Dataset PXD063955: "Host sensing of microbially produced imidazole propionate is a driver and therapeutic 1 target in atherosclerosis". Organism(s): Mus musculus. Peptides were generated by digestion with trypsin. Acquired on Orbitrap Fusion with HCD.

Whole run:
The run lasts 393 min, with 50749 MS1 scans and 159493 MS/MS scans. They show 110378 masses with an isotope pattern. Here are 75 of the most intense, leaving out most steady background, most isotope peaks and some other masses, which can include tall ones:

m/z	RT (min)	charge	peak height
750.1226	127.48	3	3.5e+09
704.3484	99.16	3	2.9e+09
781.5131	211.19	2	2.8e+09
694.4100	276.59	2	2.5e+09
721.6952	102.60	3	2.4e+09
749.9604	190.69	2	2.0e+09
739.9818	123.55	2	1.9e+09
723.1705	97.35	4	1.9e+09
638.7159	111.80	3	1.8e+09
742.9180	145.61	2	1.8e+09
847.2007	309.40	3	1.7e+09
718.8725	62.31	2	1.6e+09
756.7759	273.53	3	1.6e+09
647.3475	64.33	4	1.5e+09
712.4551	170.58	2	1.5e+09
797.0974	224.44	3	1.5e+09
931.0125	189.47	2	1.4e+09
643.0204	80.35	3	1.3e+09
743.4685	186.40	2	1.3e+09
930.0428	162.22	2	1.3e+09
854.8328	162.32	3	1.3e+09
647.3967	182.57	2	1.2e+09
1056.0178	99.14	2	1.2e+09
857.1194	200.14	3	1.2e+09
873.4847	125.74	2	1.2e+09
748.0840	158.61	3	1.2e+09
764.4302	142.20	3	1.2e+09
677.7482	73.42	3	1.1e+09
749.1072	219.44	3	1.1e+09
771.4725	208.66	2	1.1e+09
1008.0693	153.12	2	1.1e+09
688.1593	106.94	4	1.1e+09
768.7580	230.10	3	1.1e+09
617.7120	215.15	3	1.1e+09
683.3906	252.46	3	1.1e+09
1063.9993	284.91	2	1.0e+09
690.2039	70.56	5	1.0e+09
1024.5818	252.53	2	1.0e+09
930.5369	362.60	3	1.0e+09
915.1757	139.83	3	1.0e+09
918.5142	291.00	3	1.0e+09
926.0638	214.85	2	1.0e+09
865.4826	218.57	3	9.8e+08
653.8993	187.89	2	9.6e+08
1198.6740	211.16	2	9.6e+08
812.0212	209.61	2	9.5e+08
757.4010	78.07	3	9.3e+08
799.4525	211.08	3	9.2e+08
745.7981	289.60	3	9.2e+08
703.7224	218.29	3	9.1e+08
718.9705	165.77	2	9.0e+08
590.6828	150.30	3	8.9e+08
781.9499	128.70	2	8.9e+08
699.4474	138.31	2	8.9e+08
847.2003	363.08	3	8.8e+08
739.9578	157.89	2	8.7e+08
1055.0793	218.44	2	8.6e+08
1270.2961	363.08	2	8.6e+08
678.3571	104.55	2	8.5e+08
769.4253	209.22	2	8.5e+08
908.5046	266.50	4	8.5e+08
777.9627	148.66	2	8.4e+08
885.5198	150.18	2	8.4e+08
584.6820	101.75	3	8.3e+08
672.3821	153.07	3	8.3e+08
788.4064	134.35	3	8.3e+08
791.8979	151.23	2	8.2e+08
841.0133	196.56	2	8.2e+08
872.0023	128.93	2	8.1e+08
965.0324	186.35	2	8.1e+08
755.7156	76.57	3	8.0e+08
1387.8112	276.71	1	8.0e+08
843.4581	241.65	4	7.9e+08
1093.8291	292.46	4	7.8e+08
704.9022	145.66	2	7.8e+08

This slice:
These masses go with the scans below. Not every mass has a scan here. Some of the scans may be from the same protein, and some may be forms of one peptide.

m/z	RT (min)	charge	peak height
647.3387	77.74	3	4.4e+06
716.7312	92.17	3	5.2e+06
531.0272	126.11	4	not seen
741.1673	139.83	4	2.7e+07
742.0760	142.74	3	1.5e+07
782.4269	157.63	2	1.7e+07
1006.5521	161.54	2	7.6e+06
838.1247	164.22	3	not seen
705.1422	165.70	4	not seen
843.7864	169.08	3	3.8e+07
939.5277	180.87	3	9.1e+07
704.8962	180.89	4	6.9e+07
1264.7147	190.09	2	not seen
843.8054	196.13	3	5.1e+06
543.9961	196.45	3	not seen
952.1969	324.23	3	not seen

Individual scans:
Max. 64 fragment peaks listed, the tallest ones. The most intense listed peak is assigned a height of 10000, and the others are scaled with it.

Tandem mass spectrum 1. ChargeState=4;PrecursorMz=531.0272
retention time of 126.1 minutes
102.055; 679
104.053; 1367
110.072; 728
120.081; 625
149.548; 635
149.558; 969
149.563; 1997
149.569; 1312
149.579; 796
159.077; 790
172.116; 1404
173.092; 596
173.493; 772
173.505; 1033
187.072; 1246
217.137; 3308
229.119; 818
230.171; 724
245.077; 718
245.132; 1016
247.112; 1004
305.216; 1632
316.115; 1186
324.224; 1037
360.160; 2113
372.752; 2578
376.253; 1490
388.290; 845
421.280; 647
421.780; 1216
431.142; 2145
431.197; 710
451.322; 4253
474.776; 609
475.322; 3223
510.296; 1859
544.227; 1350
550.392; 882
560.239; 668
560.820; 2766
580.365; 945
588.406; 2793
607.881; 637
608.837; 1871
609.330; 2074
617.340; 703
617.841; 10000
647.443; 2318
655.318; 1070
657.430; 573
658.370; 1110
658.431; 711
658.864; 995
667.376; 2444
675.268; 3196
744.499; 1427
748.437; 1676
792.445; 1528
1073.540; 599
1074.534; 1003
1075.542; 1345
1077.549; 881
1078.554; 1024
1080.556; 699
Peaks accounted for: 102.06 = imm E | 104.05 = imm M | 159.08 = internal-DA-CO | 173.09 = internal-TA | 187.07 = internal-DA | 217.14 = a2 | 229.12 = internal-LD | 245.08 = internal-ED | 245.13 = b2 | 305.22 = intact tag | 316.12 = internal-DAE | 360.16 = b3 | 431.14 = internal-DAED | 431.20 = b4 | 451.32 = y1 | 474.78 = y5 2+ | 510.30 = y6 2+ | 560.24 = b5 | 560.82 = y7 2+ | 580.37 = y2 | 608.84 = y8-H2O 2+ | 609.33 = y8-NH3 2+ | 617.84 = y8 2+ | 658.37 = y9-H2O 2+ | 658.86 = y9-NH3 2+ | 667.38 = y9 2+ | 675.27 = b6 | 792.45 = y4
Peptide: MLDAEDIVNTARPDEK[TMTpro] - 99%
Protein: Alpha-actinin-4 (Actn4, P57780)

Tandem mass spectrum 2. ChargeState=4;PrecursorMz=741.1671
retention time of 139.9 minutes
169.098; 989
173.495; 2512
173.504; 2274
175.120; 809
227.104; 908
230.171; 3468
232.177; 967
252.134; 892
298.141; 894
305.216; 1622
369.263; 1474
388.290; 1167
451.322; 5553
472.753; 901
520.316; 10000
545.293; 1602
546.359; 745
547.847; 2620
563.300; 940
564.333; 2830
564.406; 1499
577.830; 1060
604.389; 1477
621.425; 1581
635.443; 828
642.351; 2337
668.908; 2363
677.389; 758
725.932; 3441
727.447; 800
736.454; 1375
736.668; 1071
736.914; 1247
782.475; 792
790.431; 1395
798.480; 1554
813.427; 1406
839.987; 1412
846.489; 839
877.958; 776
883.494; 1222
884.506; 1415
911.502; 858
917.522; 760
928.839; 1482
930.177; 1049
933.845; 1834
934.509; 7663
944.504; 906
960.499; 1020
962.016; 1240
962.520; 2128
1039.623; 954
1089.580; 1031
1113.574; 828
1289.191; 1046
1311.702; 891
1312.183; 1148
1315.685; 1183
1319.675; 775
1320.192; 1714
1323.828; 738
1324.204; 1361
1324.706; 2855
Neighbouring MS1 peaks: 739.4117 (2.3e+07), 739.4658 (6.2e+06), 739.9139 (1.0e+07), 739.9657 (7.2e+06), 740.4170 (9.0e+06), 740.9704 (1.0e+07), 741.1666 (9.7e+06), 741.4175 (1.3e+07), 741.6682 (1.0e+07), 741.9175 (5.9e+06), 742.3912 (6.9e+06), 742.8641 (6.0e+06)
Peaks accounted for: 305.22 = intact tag | 369.26 = b1 2+ | 451.32 = y1 | 520.32 = y6 2+ | 547.85 = b5 2+ | 564.41 = y2 | 577.83 = y7 2+ | 604.39 = b6 2+ | 621.43 = y3 | 642.35 = y8 2+ | 668.91 = b7 2+ | 725.93 = b8 2+ | 736.45 = y4 | 736.67 = precursor-H2O 4+ | 736.91 = precursor-NH3 4+ | 782.48 = b9 2+ | 813.43 = y11 2+ | 839.99 = b10 2+ | 877.96 = y12 2+ | 962.02 = b12 2+ | 962.52 = b12 2+ 13C | 1039.62 = y6
Peptide: [TMTpro]-K[TMTpro]AGTQIENIDEDFRDGLK[TMTpro] - 99%
Protein: Alpha-actinin-4 (Actn4, P57780)

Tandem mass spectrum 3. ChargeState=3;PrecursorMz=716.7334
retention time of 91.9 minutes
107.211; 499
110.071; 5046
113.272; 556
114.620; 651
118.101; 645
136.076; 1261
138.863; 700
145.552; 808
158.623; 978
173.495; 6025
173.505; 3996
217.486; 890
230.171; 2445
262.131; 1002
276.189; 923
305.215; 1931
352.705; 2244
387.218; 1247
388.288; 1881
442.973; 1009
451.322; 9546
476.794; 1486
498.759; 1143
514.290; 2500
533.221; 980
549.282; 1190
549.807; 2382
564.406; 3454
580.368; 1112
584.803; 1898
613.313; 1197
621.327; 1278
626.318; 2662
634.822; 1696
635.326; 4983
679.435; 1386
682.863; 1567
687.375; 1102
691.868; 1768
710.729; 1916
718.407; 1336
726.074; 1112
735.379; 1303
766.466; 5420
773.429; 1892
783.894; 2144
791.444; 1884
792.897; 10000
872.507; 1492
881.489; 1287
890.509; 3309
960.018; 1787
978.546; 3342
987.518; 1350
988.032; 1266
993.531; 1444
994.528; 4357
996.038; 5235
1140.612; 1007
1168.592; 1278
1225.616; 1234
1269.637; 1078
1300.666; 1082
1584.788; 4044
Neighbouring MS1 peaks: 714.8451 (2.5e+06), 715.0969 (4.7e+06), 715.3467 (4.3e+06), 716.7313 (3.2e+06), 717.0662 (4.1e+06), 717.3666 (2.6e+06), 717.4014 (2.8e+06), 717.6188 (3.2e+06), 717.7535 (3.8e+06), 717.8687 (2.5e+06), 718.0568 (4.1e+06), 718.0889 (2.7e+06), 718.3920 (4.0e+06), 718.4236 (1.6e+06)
Peaks accounted for: 136.08 = imm Y | 305.22 = intact tag | 352.71 = b3 2+ | 451.32 = y1 | 498.76 = b5 2+ | 549.28 = b6 2+ | 564.41 = y2 | 584.80 = b7 2+ | 626.32 = b8-H2O 2+ | 635.33 = b8 2+ | 679.44 = y3 | 682.86 = b9-H2O 2+ | 687.38 = b3-NH3 | 691.87 = b9 2+ | 710.73 = precursor-H2O 3+ | 735.38 = b10 2+ | 766.47 = y4 | 783.89 = b11-H2O 2+ | 792.90 = b11 2+ | 1168.59 = b7 | 1269.64 = b8 | 1584.79 = b11
Peptide: [TMTpro]-QRDYETATLSDIK[TMTpro] - 99%
Protein: Alpha-actinin-4 (Actn4, P57780)
Further peaks fit a co-eluting peptide: [TMTpro]-WQATVHAAPSVDEK[TMTpro]/3 at m/z 716.40, with 580.37 = y2 | 791.44 = b4 | 881.49 = y5 | 890.51 = b5 | 978.55 = y6

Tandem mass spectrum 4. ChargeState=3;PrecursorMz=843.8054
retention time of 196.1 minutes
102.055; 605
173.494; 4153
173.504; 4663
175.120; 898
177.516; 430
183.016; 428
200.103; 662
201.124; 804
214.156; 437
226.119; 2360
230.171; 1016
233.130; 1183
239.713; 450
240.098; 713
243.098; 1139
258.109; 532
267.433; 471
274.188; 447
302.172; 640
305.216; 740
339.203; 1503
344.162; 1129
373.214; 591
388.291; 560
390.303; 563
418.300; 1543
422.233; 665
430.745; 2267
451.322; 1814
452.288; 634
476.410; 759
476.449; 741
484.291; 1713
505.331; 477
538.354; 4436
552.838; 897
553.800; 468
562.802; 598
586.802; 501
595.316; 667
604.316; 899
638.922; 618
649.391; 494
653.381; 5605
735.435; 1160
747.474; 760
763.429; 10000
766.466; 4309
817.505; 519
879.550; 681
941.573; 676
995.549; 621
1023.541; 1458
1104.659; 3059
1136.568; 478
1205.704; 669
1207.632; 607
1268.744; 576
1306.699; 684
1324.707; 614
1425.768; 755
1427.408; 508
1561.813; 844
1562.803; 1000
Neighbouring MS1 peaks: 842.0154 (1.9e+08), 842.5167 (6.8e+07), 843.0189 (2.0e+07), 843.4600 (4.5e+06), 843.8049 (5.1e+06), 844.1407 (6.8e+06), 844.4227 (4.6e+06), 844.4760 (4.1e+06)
Peaks accounted for: 201.12 = internal-TV | 226.12 = internal-PQ | 302.17 = internal-TTV | 305.22 = intact tag | 339.20 = internal-PQI | 390.30 = a1 | 418.30 = b1 | 451.32 = y1 | 452.29 = internal-PQII | 505.33 = b2 | 538.35 = y2 | 552.84 = y7 2+ | 649.39 = b4 | 653.38 = y3 | 735.44 = a5 | 763.43 = b5 | 766.47 = y4 | 879.55 = y5 | 995.55 = a7 | 1023.54 = b7 | 1104.66 = y7 | 1205.70 = y8 | 1207.63 = b9-H2O | 1306.70 = b10-H2O | 1324.71 = b10 | 1425.77 = b11
Peptide: [TMTpro]-LSGSNPYTTVTPQIIN[Deamidated]SK[TMTpro] - 99%
Protein: Alpha-actinin-4 (Actn4, P57780)

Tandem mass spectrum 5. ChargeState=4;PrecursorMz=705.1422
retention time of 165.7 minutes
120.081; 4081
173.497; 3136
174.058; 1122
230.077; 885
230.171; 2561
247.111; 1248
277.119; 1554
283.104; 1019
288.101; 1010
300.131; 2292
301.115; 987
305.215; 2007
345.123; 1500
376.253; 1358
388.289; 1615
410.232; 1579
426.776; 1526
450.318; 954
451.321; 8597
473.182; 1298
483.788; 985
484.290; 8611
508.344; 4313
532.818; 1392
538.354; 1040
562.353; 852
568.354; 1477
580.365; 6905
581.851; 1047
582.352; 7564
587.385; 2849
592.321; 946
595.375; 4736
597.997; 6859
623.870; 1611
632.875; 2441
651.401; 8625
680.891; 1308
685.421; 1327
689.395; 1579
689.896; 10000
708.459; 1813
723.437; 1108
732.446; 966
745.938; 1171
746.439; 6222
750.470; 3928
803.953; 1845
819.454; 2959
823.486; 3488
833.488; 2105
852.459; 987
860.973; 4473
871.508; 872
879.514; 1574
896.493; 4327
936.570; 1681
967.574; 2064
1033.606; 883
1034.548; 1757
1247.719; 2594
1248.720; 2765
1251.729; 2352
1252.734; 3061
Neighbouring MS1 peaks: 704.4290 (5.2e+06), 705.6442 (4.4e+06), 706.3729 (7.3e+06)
Peaks accounted for: 120.08 = imm F | 230.08 = internal-N[Deamidated]N | 277.12 = internal-FE | 301.12 = internal-N[Deamidated]NA | 305.22 = intact tag | 426.78 = b2 2+ | 451.32 = y1 | 484.29 = b3 2+ | 532.82 = b4 2+ | 562.35 = y2-H2O | 580.37 = y2 | 582.35 = b5 2+ | 623.87 = b6-H2O 2+ | 632.88 = b6 2+ | 651.40 = y3 | 680.89 = b7-H2O 2+ | 689.90 = b7 2+ | 746.44 = b8 2+ | 750.47 = y4 | 803.95 = b9 2+ | 852.46 = b10-NH3 2+ | 860.97 = b10 2+ | 879.51 = y5 | 896.49 = b11 2+ | 967.57 = b3 | 1034.55 = b13 2+ | 1247.72 = b6-NH3 | 1248.72 = b6-NH3 13C
Peptide: [TMTpro]-K[TMTpro]DDPVTNLN[Deamidated]NAFEVAEK[TMTpro] - 90%; alternatively [TMTpro]-K[TMTpro]DDPVTNLNN[Deamidated]AFEVAEK[TMTpro] - 5%
Protein: Alpha-actinin-4 (Actn4, P57780)

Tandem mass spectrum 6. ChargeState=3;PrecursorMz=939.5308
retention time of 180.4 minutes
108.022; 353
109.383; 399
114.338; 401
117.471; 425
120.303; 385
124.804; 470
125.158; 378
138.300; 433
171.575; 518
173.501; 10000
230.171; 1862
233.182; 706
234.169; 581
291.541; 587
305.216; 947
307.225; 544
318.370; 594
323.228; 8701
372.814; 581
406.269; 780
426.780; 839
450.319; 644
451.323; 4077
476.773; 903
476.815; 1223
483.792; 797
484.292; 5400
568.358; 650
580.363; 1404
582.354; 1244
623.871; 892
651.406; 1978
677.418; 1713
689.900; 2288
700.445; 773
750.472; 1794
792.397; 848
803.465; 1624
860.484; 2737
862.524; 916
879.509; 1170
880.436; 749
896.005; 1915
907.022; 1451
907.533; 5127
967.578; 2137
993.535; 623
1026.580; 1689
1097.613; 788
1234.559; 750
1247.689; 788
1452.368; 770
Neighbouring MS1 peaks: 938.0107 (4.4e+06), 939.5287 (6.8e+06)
Relative to scan 5, the neutral mass is about 0.97 Da lighter. Shared peaks include that scan's b3 2+, b5 2+, b7 2+, y1, y2, y3, y4 and y5. Shifted by that mass, divided by the ion's charge: scan 5's b9 2+ to 803.47, b10 2+ to 860.48, b11 2+ to 896.01.
Peaks accounted for: 305.22 = intact tag | 426.78 = b2 2+ | 451.32 = y1 | 484.29 = b3 2+ | 580.36 = y2 | 582.35 = b5 2+ | 623.87 = b6-H2O 2+ | 651.41 = y3 | 689.90 = b7 2+ | 750.47 = y4 | 803.47 = b9 2+ | 860.48 = b10 2+ | 879.51 = y5 | 896.01 = b11 2+ | 967.58 = b3 | 1026.58 = y6 | 1097.61 = y7
Peptide: [TMTpro]-K[TMTpro]DDPVTNLNNAFEVAEK[TMTpro] - 90%
Protein: Alpha-actinin-4 (Actn4, P57780)

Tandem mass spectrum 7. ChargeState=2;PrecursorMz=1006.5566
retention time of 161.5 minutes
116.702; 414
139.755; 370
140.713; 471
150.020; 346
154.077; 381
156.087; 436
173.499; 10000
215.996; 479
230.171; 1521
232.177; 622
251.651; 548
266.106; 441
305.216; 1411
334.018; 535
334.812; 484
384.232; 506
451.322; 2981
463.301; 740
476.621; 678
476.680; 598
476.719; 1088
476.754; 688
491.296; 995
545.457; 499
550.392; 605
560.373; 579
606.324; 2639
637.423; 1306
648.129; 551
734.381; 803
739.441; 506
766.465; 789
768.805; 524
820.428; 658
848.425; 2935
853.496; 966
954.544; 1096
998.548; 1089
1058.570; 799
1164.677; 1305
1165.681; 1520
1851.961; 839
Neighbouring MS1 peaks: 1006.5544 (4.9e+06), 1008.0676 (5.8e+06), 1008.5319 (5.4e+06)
Peaks accounted for: 305.22 = intact tag | 451.32 = y1 | 463.30 = a1 | 491.30 = b1 | 550.39 = y2 | 606.32 = b2 | 637.42 = y3 | 734.38 = b3 | 766.47 = y4 | 820.43 = a4 | 848.43 = b4 | 853.50 = y5 | 954.54 = y6 | 1058.57 = b6 | 1164.68 = y8 | 1165.68 = y8 13C
Peptide: [TMTpro]-WDQNPLTSESVK[TMTpro] - 90%
Protein: Phosphopentomutase (Pgm2, Q7TSV4)

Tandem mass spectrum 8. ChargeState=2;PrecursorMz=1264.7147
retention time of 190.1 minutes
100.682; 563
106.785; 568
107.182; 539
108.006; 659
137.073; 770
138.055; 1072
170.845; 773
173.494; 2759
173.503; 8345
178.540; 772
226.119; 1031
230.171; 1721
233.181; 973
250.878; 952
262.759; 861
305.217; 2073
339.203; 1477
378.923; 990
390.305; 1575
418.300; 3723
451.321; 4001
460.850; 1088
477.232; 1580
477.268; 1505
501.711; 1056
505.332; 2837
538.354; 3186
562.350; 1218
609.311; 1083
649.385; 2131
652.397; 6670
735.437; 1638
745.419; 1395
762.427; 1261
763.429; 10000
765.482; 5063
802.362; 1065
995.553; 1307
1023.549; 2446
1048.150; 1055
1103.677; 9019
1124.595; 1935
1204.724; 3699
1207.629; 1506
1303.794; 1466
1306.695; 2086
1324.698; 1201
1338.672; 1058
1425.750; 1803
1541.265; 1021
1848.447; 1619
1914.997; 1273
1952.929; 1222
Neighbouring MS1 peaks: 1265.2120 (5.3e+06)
Relative to scan 4, the neutral mass is about 0.98 Da lighter. Shared peaks include scan 4's b1, b2, b4, b5, b7, b11, y1 and y2. Moved by the same mass: that scan's y3 to 652.40, y4 to 765.48, y7 to 1103.68, y8 to 1204.72.
Peaks accounted for: 226.12 = internal-PQ | 305.22 = intact tag | 339.20 = internal-PQI | 390.31 = a1 | 418.30 = b1 | 451.32 = y1 | 505.33 = b2 | 538.35 = y2 | 562.35 = b3 | 649.39 = b4 | 652.40 = y3 | 735.44 = a5 | 745.42 = b5-H2O | 763.43 = b5 | 765.48 = y4 | 995.55 = a7 | 1023.55 = b7 | 1103.68 = y7 | 1124.60 = b8 | 1204.72 = y8 | 1207.63 = b9-H2O | 1303.79 = y9 | 1306.70 = b10-H2O | 1425.75 = b11
Peptide: [TMTpro]-LSGSNPYTTVTPQIINSK[TMTpro] - 99%
Protein: Alpha-actinin-4 (Actn4, P57780)

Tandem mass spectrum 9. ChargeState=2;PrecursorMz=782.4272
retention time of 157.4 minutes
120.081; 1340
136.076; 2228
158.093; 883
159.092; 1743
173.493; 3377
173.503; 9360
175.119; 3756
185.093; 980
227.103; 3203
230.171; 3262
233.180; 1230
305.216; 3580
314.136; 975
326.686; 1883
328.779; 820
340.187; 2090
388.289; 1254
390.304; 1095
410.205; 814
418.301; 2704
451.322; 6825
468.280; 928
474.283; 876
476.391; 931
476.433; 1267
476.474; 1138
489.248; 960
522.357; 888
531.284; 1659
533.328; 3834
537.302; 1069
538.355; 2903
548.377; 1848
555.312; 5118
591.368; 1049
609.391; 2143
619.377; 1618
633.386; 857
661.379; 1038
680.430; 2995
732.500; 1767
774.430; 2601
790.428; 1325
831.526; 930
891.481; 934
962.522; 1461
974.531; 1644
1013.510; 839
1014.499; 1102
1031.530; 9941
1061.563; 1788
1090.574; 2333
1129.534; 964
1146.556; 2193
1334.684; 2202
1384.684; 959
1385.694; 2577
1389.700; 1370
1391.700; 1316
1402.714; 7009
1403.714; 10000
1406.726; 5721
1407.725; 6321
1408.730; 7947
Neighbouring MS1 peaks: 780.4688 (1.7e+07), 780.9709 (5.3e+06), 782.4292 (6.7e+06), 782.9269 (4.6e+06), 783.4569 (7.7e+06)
Peaks accounted for: 158.09 = y1-NH3 | 159.09 = imm W | 175.12 = y1 | 305.22 = intact tag | 390.30 = a1 | 418.30 = b1 | 474.28 = y3 | 533.33 = b2 | 633.39 = a3 | 661.38 = b3 | 774.43 = y6 | 790.43 = b4 | 891.48 = b5 | 962.52 = b6 | 1013.51 = y8-H2O | 1014.50 = y8-NH3 | 1031.53 = y8 | 1090.57 = b7 | 1129.53 = y9-NH3 | 1146.56 = y9
Peptide: [TMTpro]-LDQETAQWLR - 99%
Protein: Phosphopentomutase (Pgm2, Q7TSV4)

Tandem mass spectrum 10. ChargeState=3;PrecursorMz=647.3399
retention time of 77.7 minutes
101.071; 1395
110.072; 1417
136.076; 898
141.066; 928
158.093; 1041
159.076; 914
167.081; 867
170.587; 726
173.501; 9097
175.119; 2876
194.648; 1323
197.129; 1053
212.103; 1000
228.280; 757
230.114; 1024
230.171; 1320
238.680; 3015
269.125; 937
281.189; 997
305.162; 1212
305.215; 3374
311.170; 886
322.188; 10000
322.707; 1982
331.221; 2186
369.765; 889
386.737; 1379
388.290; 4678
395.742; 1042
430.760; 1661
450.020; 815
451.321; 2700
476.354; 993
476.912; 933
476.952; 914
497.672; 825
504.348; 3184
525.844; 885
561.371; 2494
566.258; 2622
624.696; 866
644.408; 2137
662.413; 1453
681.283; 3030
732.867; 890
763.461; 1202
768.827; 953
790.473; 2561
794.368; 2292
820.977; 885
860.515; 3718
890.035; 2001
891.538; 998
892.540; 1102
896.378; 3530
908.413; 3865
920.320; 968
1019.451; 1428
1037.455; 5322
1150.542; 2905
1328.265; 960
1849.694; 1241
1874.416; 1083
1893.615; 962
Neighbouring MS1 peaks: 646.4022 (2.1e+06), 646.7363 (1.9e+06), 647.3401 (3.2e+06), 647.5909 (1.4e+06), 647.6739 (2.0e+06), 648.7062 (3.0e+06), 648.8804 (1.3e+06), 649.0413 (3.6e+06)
Peaks accounted for: 101.07 = imm Q | 141.07 = internal-GT-H2O | 158.09 = y1-NH3 | 159.08 = internal-GT | 175.12 = y1 | 212.10 = internal-TQ-H2O | 230.11 = internal-TQ | 281.19 = b3 2+ | 305.16 = y2-NH3 | 305.22 = intact tag | 322.19 = y2 | 322.71 = b4-H2O 2+ | 386.74 = b5-H2O 2+ | 395.74 = b5 2+ | 476.35 = a2 | 504.35 = b2 | 561.37 = b3 | 566.26 = y4 | 644.41 = b4-H2O | 662.41 = b4 | 681.28 = y5 | 790.47 = b5 | 794.37 = y6 | 908.41 = y7 | 1019.45 = y8-H2O | 1037.46 = y8 | 1150.54 = y9
Peptide: K[TMTpro]AGTQIENIDEDFR - 90%; alternatively [TMTpro]-KAGTQIENIDEDFR - 5%
Protein: Alpha-actinin-4 (Actn4, P57780)

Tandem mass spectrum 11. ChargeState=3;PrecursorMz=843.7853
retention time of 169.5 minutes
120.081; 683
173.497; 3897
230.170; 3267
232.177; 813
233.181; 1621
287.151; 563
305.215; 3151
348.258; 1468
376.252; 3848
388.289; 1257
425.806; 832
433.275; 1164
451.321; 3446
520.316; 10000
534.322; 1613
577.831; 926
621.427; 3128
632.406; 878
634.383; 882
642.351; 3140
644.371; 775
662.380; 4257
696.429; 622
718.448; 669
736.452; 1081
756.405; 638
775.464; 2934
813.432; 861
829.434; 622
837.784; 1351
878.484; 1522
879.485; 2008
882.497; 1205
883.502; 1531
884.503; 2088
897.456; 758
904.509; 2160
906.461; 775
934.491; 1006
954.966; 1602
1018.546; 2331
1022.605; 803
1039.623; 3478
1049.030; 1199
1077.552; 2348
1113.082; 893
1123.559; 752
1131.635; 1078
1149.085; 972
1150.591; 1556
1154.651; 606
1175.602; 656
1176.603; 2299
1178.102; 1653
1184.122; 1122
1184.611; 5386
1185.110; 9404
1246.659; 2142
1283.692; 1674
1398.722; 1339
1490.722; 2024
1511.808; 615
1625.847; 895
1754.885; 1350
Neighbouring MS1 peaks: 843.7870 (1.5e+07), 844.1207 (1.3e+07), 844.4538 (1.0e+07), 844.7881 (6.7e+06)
Against scan 2, this peptide measures about 432.31 Da lighter. Recurring here: scan 2's y1, y3, y4, y6, y6 2+, y7 2+, y8 2+ and y11 2+.
Peaks accounted for: 120.08 = imm F | 305.22 = intact tag | 348.26 = a1 | 376.25 = b1 | 433.28 = b2 | 451.32 = y1 | 520.32 = y6 2+ | 534.32 = b3 | 577.83 = y7 2+ | 621.43 = y3 | 634.38 = a4 | 642.35 = y8 2+ | 644.37 = b4-H2O | 662.38 = b4 | 718.45 = y4-H2O | 736.45 = y4 | 756.41 = y10 2+ | 775.46 = b5 | 813.43 = y11 2+ | 837.78 = precursor-H2O 3+ | 897.46 = b13 2+ | 904.51 = b6 | 934.49 = y13 2+ | 954.97 = b14 2+ | 1018.55 = b7 | 1022.61 = y6-NH3 | 1039.62 = y6 | 1077.55 = y16 2+ | 1131.64 = b8 | 1154.65 = y7 | 1246.66 = b9 | 1283.69 = y8 | 1398.72 = y9 | 1490.72 = b11 | 1511.81 = y10 | 1625.85 = y11 | 1754.89 = y12
Peptide: [TMTpro]-AGTQIENIDEDFRDGLK[TMTpro] - 99%
Protein: Alpha-actinin-4 (Actn4, P57780)

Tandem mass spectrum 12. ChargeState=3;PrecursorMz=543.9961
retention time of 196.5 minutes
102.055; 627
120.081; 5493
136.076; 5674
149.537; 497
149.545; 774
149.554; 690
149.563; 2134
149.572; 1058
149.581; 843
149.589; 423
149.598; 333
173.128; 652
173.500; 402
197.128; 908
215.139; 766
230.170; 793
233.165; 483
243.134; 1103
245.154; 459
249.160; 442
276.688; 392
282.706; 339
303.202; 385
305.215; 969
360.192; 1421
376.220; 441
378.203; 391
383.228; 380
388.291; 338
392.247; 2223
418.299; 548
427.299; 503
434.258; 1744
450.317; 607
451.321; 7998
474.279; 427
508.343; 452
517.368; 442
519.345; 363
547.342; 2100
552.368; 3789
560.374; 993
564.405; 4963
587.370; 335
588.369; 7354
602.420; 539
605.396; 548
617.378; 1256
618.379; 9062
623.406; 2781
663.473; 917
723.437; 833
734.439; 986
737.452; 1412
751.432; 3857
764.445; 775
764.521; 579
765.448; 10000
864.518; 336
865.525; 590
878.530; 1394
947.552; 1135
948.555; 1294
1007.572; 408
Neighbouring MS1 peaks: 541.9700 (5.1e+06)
Peaks accounted for: 102.06 = imm E | 120.08 = imm F | 215.14 = internal-LE-CO | 243.13 = internal-LE | 276.69 = y2 2+ | 303.20 = y3-H2O 2+ | 305.22 = intact tag | 434.26 = b1 | 451.32 = y1 | 519.35 = a2 | 547.34 = b2 | 552.37 = y2 | 605.40 = y3-H2O | 618.38 = b3 | 623.41 = y3 | 734.44 = y4-H2O | 737.45 = a4 | 765.45 = b4 | 865.53 = y5 | 878.53 = b5 | 1007.57 = b6
Peptide: [TMTpro]-ELAFLEATK[TMTpro] - 99%
Protein: Ethanolamine-phosphate cytidylyltransferase (Pcyt2, Q922E4)

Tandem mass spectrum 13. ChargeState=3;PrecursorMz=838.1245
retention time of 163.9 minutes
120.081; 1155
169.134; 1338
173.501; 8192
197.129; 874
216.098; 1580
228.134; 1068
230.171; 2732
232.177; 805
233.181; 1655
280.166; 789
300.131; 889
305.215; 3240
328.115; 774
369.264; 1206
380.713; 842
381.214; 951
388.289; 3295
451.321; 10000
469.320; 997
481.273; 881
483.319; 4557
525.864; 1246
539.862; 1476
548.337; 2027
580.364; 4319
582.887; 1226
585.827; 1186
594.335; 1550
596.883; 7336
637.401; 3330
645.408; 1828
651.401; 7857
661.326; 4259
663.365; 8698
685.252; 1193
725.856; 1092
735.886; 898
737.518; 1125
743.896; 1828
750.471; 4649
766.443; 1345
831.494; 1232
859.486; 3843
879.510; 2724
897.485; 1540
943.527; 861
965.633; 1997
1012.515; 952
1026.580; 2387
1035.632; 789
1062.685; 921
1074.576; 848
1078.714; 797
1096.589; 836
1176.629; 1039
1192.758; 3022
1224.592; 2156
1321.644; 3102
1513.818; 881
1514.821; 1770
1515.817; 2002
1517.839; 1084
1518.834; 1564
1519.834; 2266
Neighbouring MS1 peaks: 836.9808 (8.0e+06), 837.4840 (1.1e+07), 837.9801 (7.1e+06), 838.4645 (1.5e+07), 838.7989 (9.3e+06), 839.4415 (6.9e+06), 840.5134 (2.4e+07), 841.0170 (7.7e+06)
Against scan 6, the neutral mass is about 304.22 Da lighter. The peaks in common include that scan's y1, y2, y3, y4, y5 and y6. Moved by the same mass, divided by the ion's charge: that scan's b3 to 663.37, b11 2+ to 743.90.
Peaks accounted for: 120.08 = imm F | 300.13 = internal-NNA | 305.22 = intact tag | 328.12 = internal-DDP | 380.71 = b4 2+ | 451.32 = y1 | 548.34 = b2 | 580.36 = y2 | 585.83 = b8-NH3 2+ | 594.34 = b8 2+ | 651.40 = y3 | 663.37 = b3 | 743.90 = b11 2+ | 750.47 = y4 | 831.49 = a5 | 859.49 = b5 | 879.51 = y5 | 1026.58 = y6 | 1074.58 = b7
Peptide: K[TMTpro]DDPVTNLNNAFEVAEK[TMTpro] - 95%
Protein: Alpha-actinin-4 (Actn4, P57780)

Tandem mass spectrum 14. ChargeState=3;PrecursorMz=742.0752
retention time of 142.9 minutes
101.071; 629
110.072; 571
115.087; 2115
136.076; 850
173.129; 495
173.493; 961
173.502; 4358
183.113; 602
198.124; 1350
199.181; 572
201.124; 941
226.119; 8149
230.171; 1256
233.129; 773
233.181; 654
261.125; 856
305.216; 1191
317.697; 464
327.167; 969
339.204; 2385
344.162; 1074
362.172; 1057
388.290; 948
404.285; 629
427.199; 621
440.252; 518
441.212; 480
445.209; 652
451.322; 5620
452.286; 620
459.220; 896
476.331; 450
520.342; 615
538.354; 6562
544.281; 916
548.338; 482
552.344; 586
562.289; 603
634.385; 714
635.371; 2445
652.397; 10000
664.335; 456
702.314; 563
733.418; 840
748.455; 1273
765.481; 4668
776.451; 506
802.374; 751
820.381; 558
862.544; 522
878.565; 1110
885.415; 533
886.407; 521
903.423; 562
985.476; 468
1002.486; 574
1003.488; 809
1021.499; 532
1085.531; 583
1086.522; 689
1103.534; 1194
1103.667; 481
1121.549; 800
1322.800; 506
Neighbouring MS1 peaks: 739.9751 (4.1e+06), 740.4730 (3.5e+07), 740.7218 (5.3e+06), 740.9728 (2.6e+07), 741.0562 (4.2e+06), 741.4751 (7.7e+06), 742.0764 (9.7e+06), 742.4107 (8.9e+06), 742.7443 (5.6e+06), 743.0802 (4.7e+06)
Compared with scan 8, this peptide measures about 304.21 Da lighter. Recurring here: scan 8's y1, y2, y3, y4 and y7. Shifted by that mass: that scan's b2 to 201.12, b5 to 459.22, b8 to 820.38, b11 to 1121.55.
Peaks accounted for: 101.07 = imm Q | 136.08 = imm Y | 173.13 = a2 | 183.11 = b2-H2O | 198.12 = internal-PQ-CO | 201.12 = b2 | 226.12 = internal-PQ | 233.13 = internal-PY-CO | 261.13 = internal-PY | 305.22 = intact tag | 317.70 = y3-H2O 2+ | 327.17 = b4-H2O | 339.20 = internal-PQI | 344.16 = internal-PYT-H2O | 362.17 = internal-PYT | 440.25 = internal-TPQI | 441.21 = b5-H2O | 451.32 = y1 | 452.29 = internal-PQII | 459.22 = b5 | 520.34 = y2-H2O | 538.35 = y2 | 552.34 = y7 2+ | 562.29 = internal-PYTTV | 634.39 = y3-H2O | 635.37 = y3-NH3 | 652.40 = y3 | 702.31 = b7-NH3 | 748.46 = y4-NH3 | 765.48 = y4 | 802.37 = b8-H2O | 820.38 = b8 | 878.57 = y5 | 903.42 = b9-H2O | 1002.49 = b10-H2O | 1103.53 = b11-H2O | 1103.67 = y7 | 1121.55 = b11
Peptide: LSGSNPYTTVTPQIINSK[TMTpro] - 99%
Protein: Alpha-actinin-4 (Actn4, P57780)

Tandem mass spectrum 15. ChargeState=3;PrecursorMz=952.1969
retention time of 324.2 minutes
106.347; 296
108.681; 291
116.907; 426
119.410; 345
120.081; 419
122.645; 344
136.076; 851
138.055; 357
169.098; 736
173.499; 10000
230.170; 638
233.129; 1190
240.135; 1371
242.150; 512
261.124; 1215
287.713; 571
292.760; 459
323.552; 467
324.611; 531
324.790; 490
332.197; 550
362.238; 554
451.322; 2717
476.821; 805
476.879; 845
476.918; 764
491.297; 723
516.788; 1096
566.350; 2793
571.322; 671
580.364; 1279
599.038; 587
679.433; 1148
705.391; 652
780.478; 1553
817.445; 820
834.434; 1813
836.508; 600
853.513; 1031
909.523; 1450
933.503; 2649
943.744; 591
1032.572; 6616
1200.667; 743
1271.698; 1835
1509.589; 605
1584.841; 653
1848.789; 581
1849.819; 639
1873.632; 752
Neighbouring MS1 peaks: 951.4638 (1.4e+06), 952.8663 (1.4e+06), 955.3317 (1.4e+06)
Peaks accounted for: 136.08 = imm Y | 169.10 = internal-PA | 233.13 = internal-PY-CO | 240.14 = internal-PAA | 261.12 = internal-PY | 451.32 = y1 | 491.30 = b1 | 566.35 = y2 | 679.43 = y3 | 705.39 = b3 | 780.48 = y4 | 834.43 = b4 | 909.52 = y5 | 933.50 = b5 | 1032.57 = b6 | 1200.67 = b8 | 1271.70 = b9
Peptide: [TMTpro]-WVDEVVPAAPYVTTLETLDK[TMTpro] - 99%
Protein: Ethanolamine-phosphate cytidylyltransferase (Pcyt2, Q922E4)

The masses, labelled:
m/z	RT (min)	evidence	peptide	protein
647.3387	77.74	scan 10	K[TMTpro]AGTQIENIDEDFR (site uncertain)	Actn4
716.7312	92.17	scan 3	[TMTpro]-QRDYETATLSDIK[TMTpro]	Actn4
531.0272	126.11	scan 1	MLDAEDIVNTARPDEK[TMTpro]	Actn4
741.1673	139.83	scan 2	[TMTpro]-K[TMTpro]AGTQIENIDEDFRDGLK[TMTpro]	Actn4
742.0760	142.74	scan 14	LSGSNPYTTVTPQIINSK[TMTpro]	Actn4
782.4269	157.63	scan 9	[TMTpro]-LDQETAQWLR	Pgm2
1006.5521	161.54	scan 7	[TMTpro]-WDQNPLTSESVK[TMTpro]	Pgm2
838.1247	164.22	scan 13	K[TMTpro]DDPVTNLNNAFEVAEK[TMTpro]	Actn4
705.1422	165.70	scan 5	[TMTpro]-K[TMTpro]DDPVTNLN[Deamidated]NAFEVAEK[TMTpro] (site uncertain)	Actn4
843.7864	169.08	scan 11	[TMTpro]-AGTQIENIDEDFRDGLK[TMTpro]	Actn4
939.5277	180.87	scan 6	[TMTpro]-K[TMTpro]DDPVTNLNNAFEVAEK[TMTpro]	Actn4
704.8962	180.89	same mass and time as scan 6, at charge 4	[TMTpro]-K[TMTpro]DDPVTNLNNAFEVAEK[TMTpro]	Actn4
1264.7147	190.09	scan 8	[TMTpro]-LSGSNPYTTVTPQIINSK[TMTpro]	Actn4
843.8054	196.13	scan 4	[TMTpro]-LSGSNPYTTVTPQIIN[Deamidated]SK[TMTpro]	Actn4
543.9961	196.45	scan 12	[TMTpro]-ELAFLEATK[TMTpro]	Pcyt2
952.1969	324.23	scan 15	[TMTpro]-WVDEVVPAAPYVTTLETLDK[TMTpro]	Pcyt2

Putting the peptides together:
- Scans 1, 2, 3, 4, 5, 6, 8, 10, 11, 13 and 14: 7 peptides of Alpha-actinin-4 (Actn4, P57780). These scans cover residues 67-84, 218-234, 241-256, 439-451 and 606-623 of its 912 residues.
- Scans 7 and 9: 2 peptides of Phosphopentomutase (Pgm2, Q7TSV4). These scans cover residues 23-44 of its 620 residues.
- Scans 12 and 15: 2 peptides of Ethanolamine-phosphate cytidylyltransferase (Pcyt2, Q922E4). These scans cover residues 85-104 and 385-393 of its 404 residues.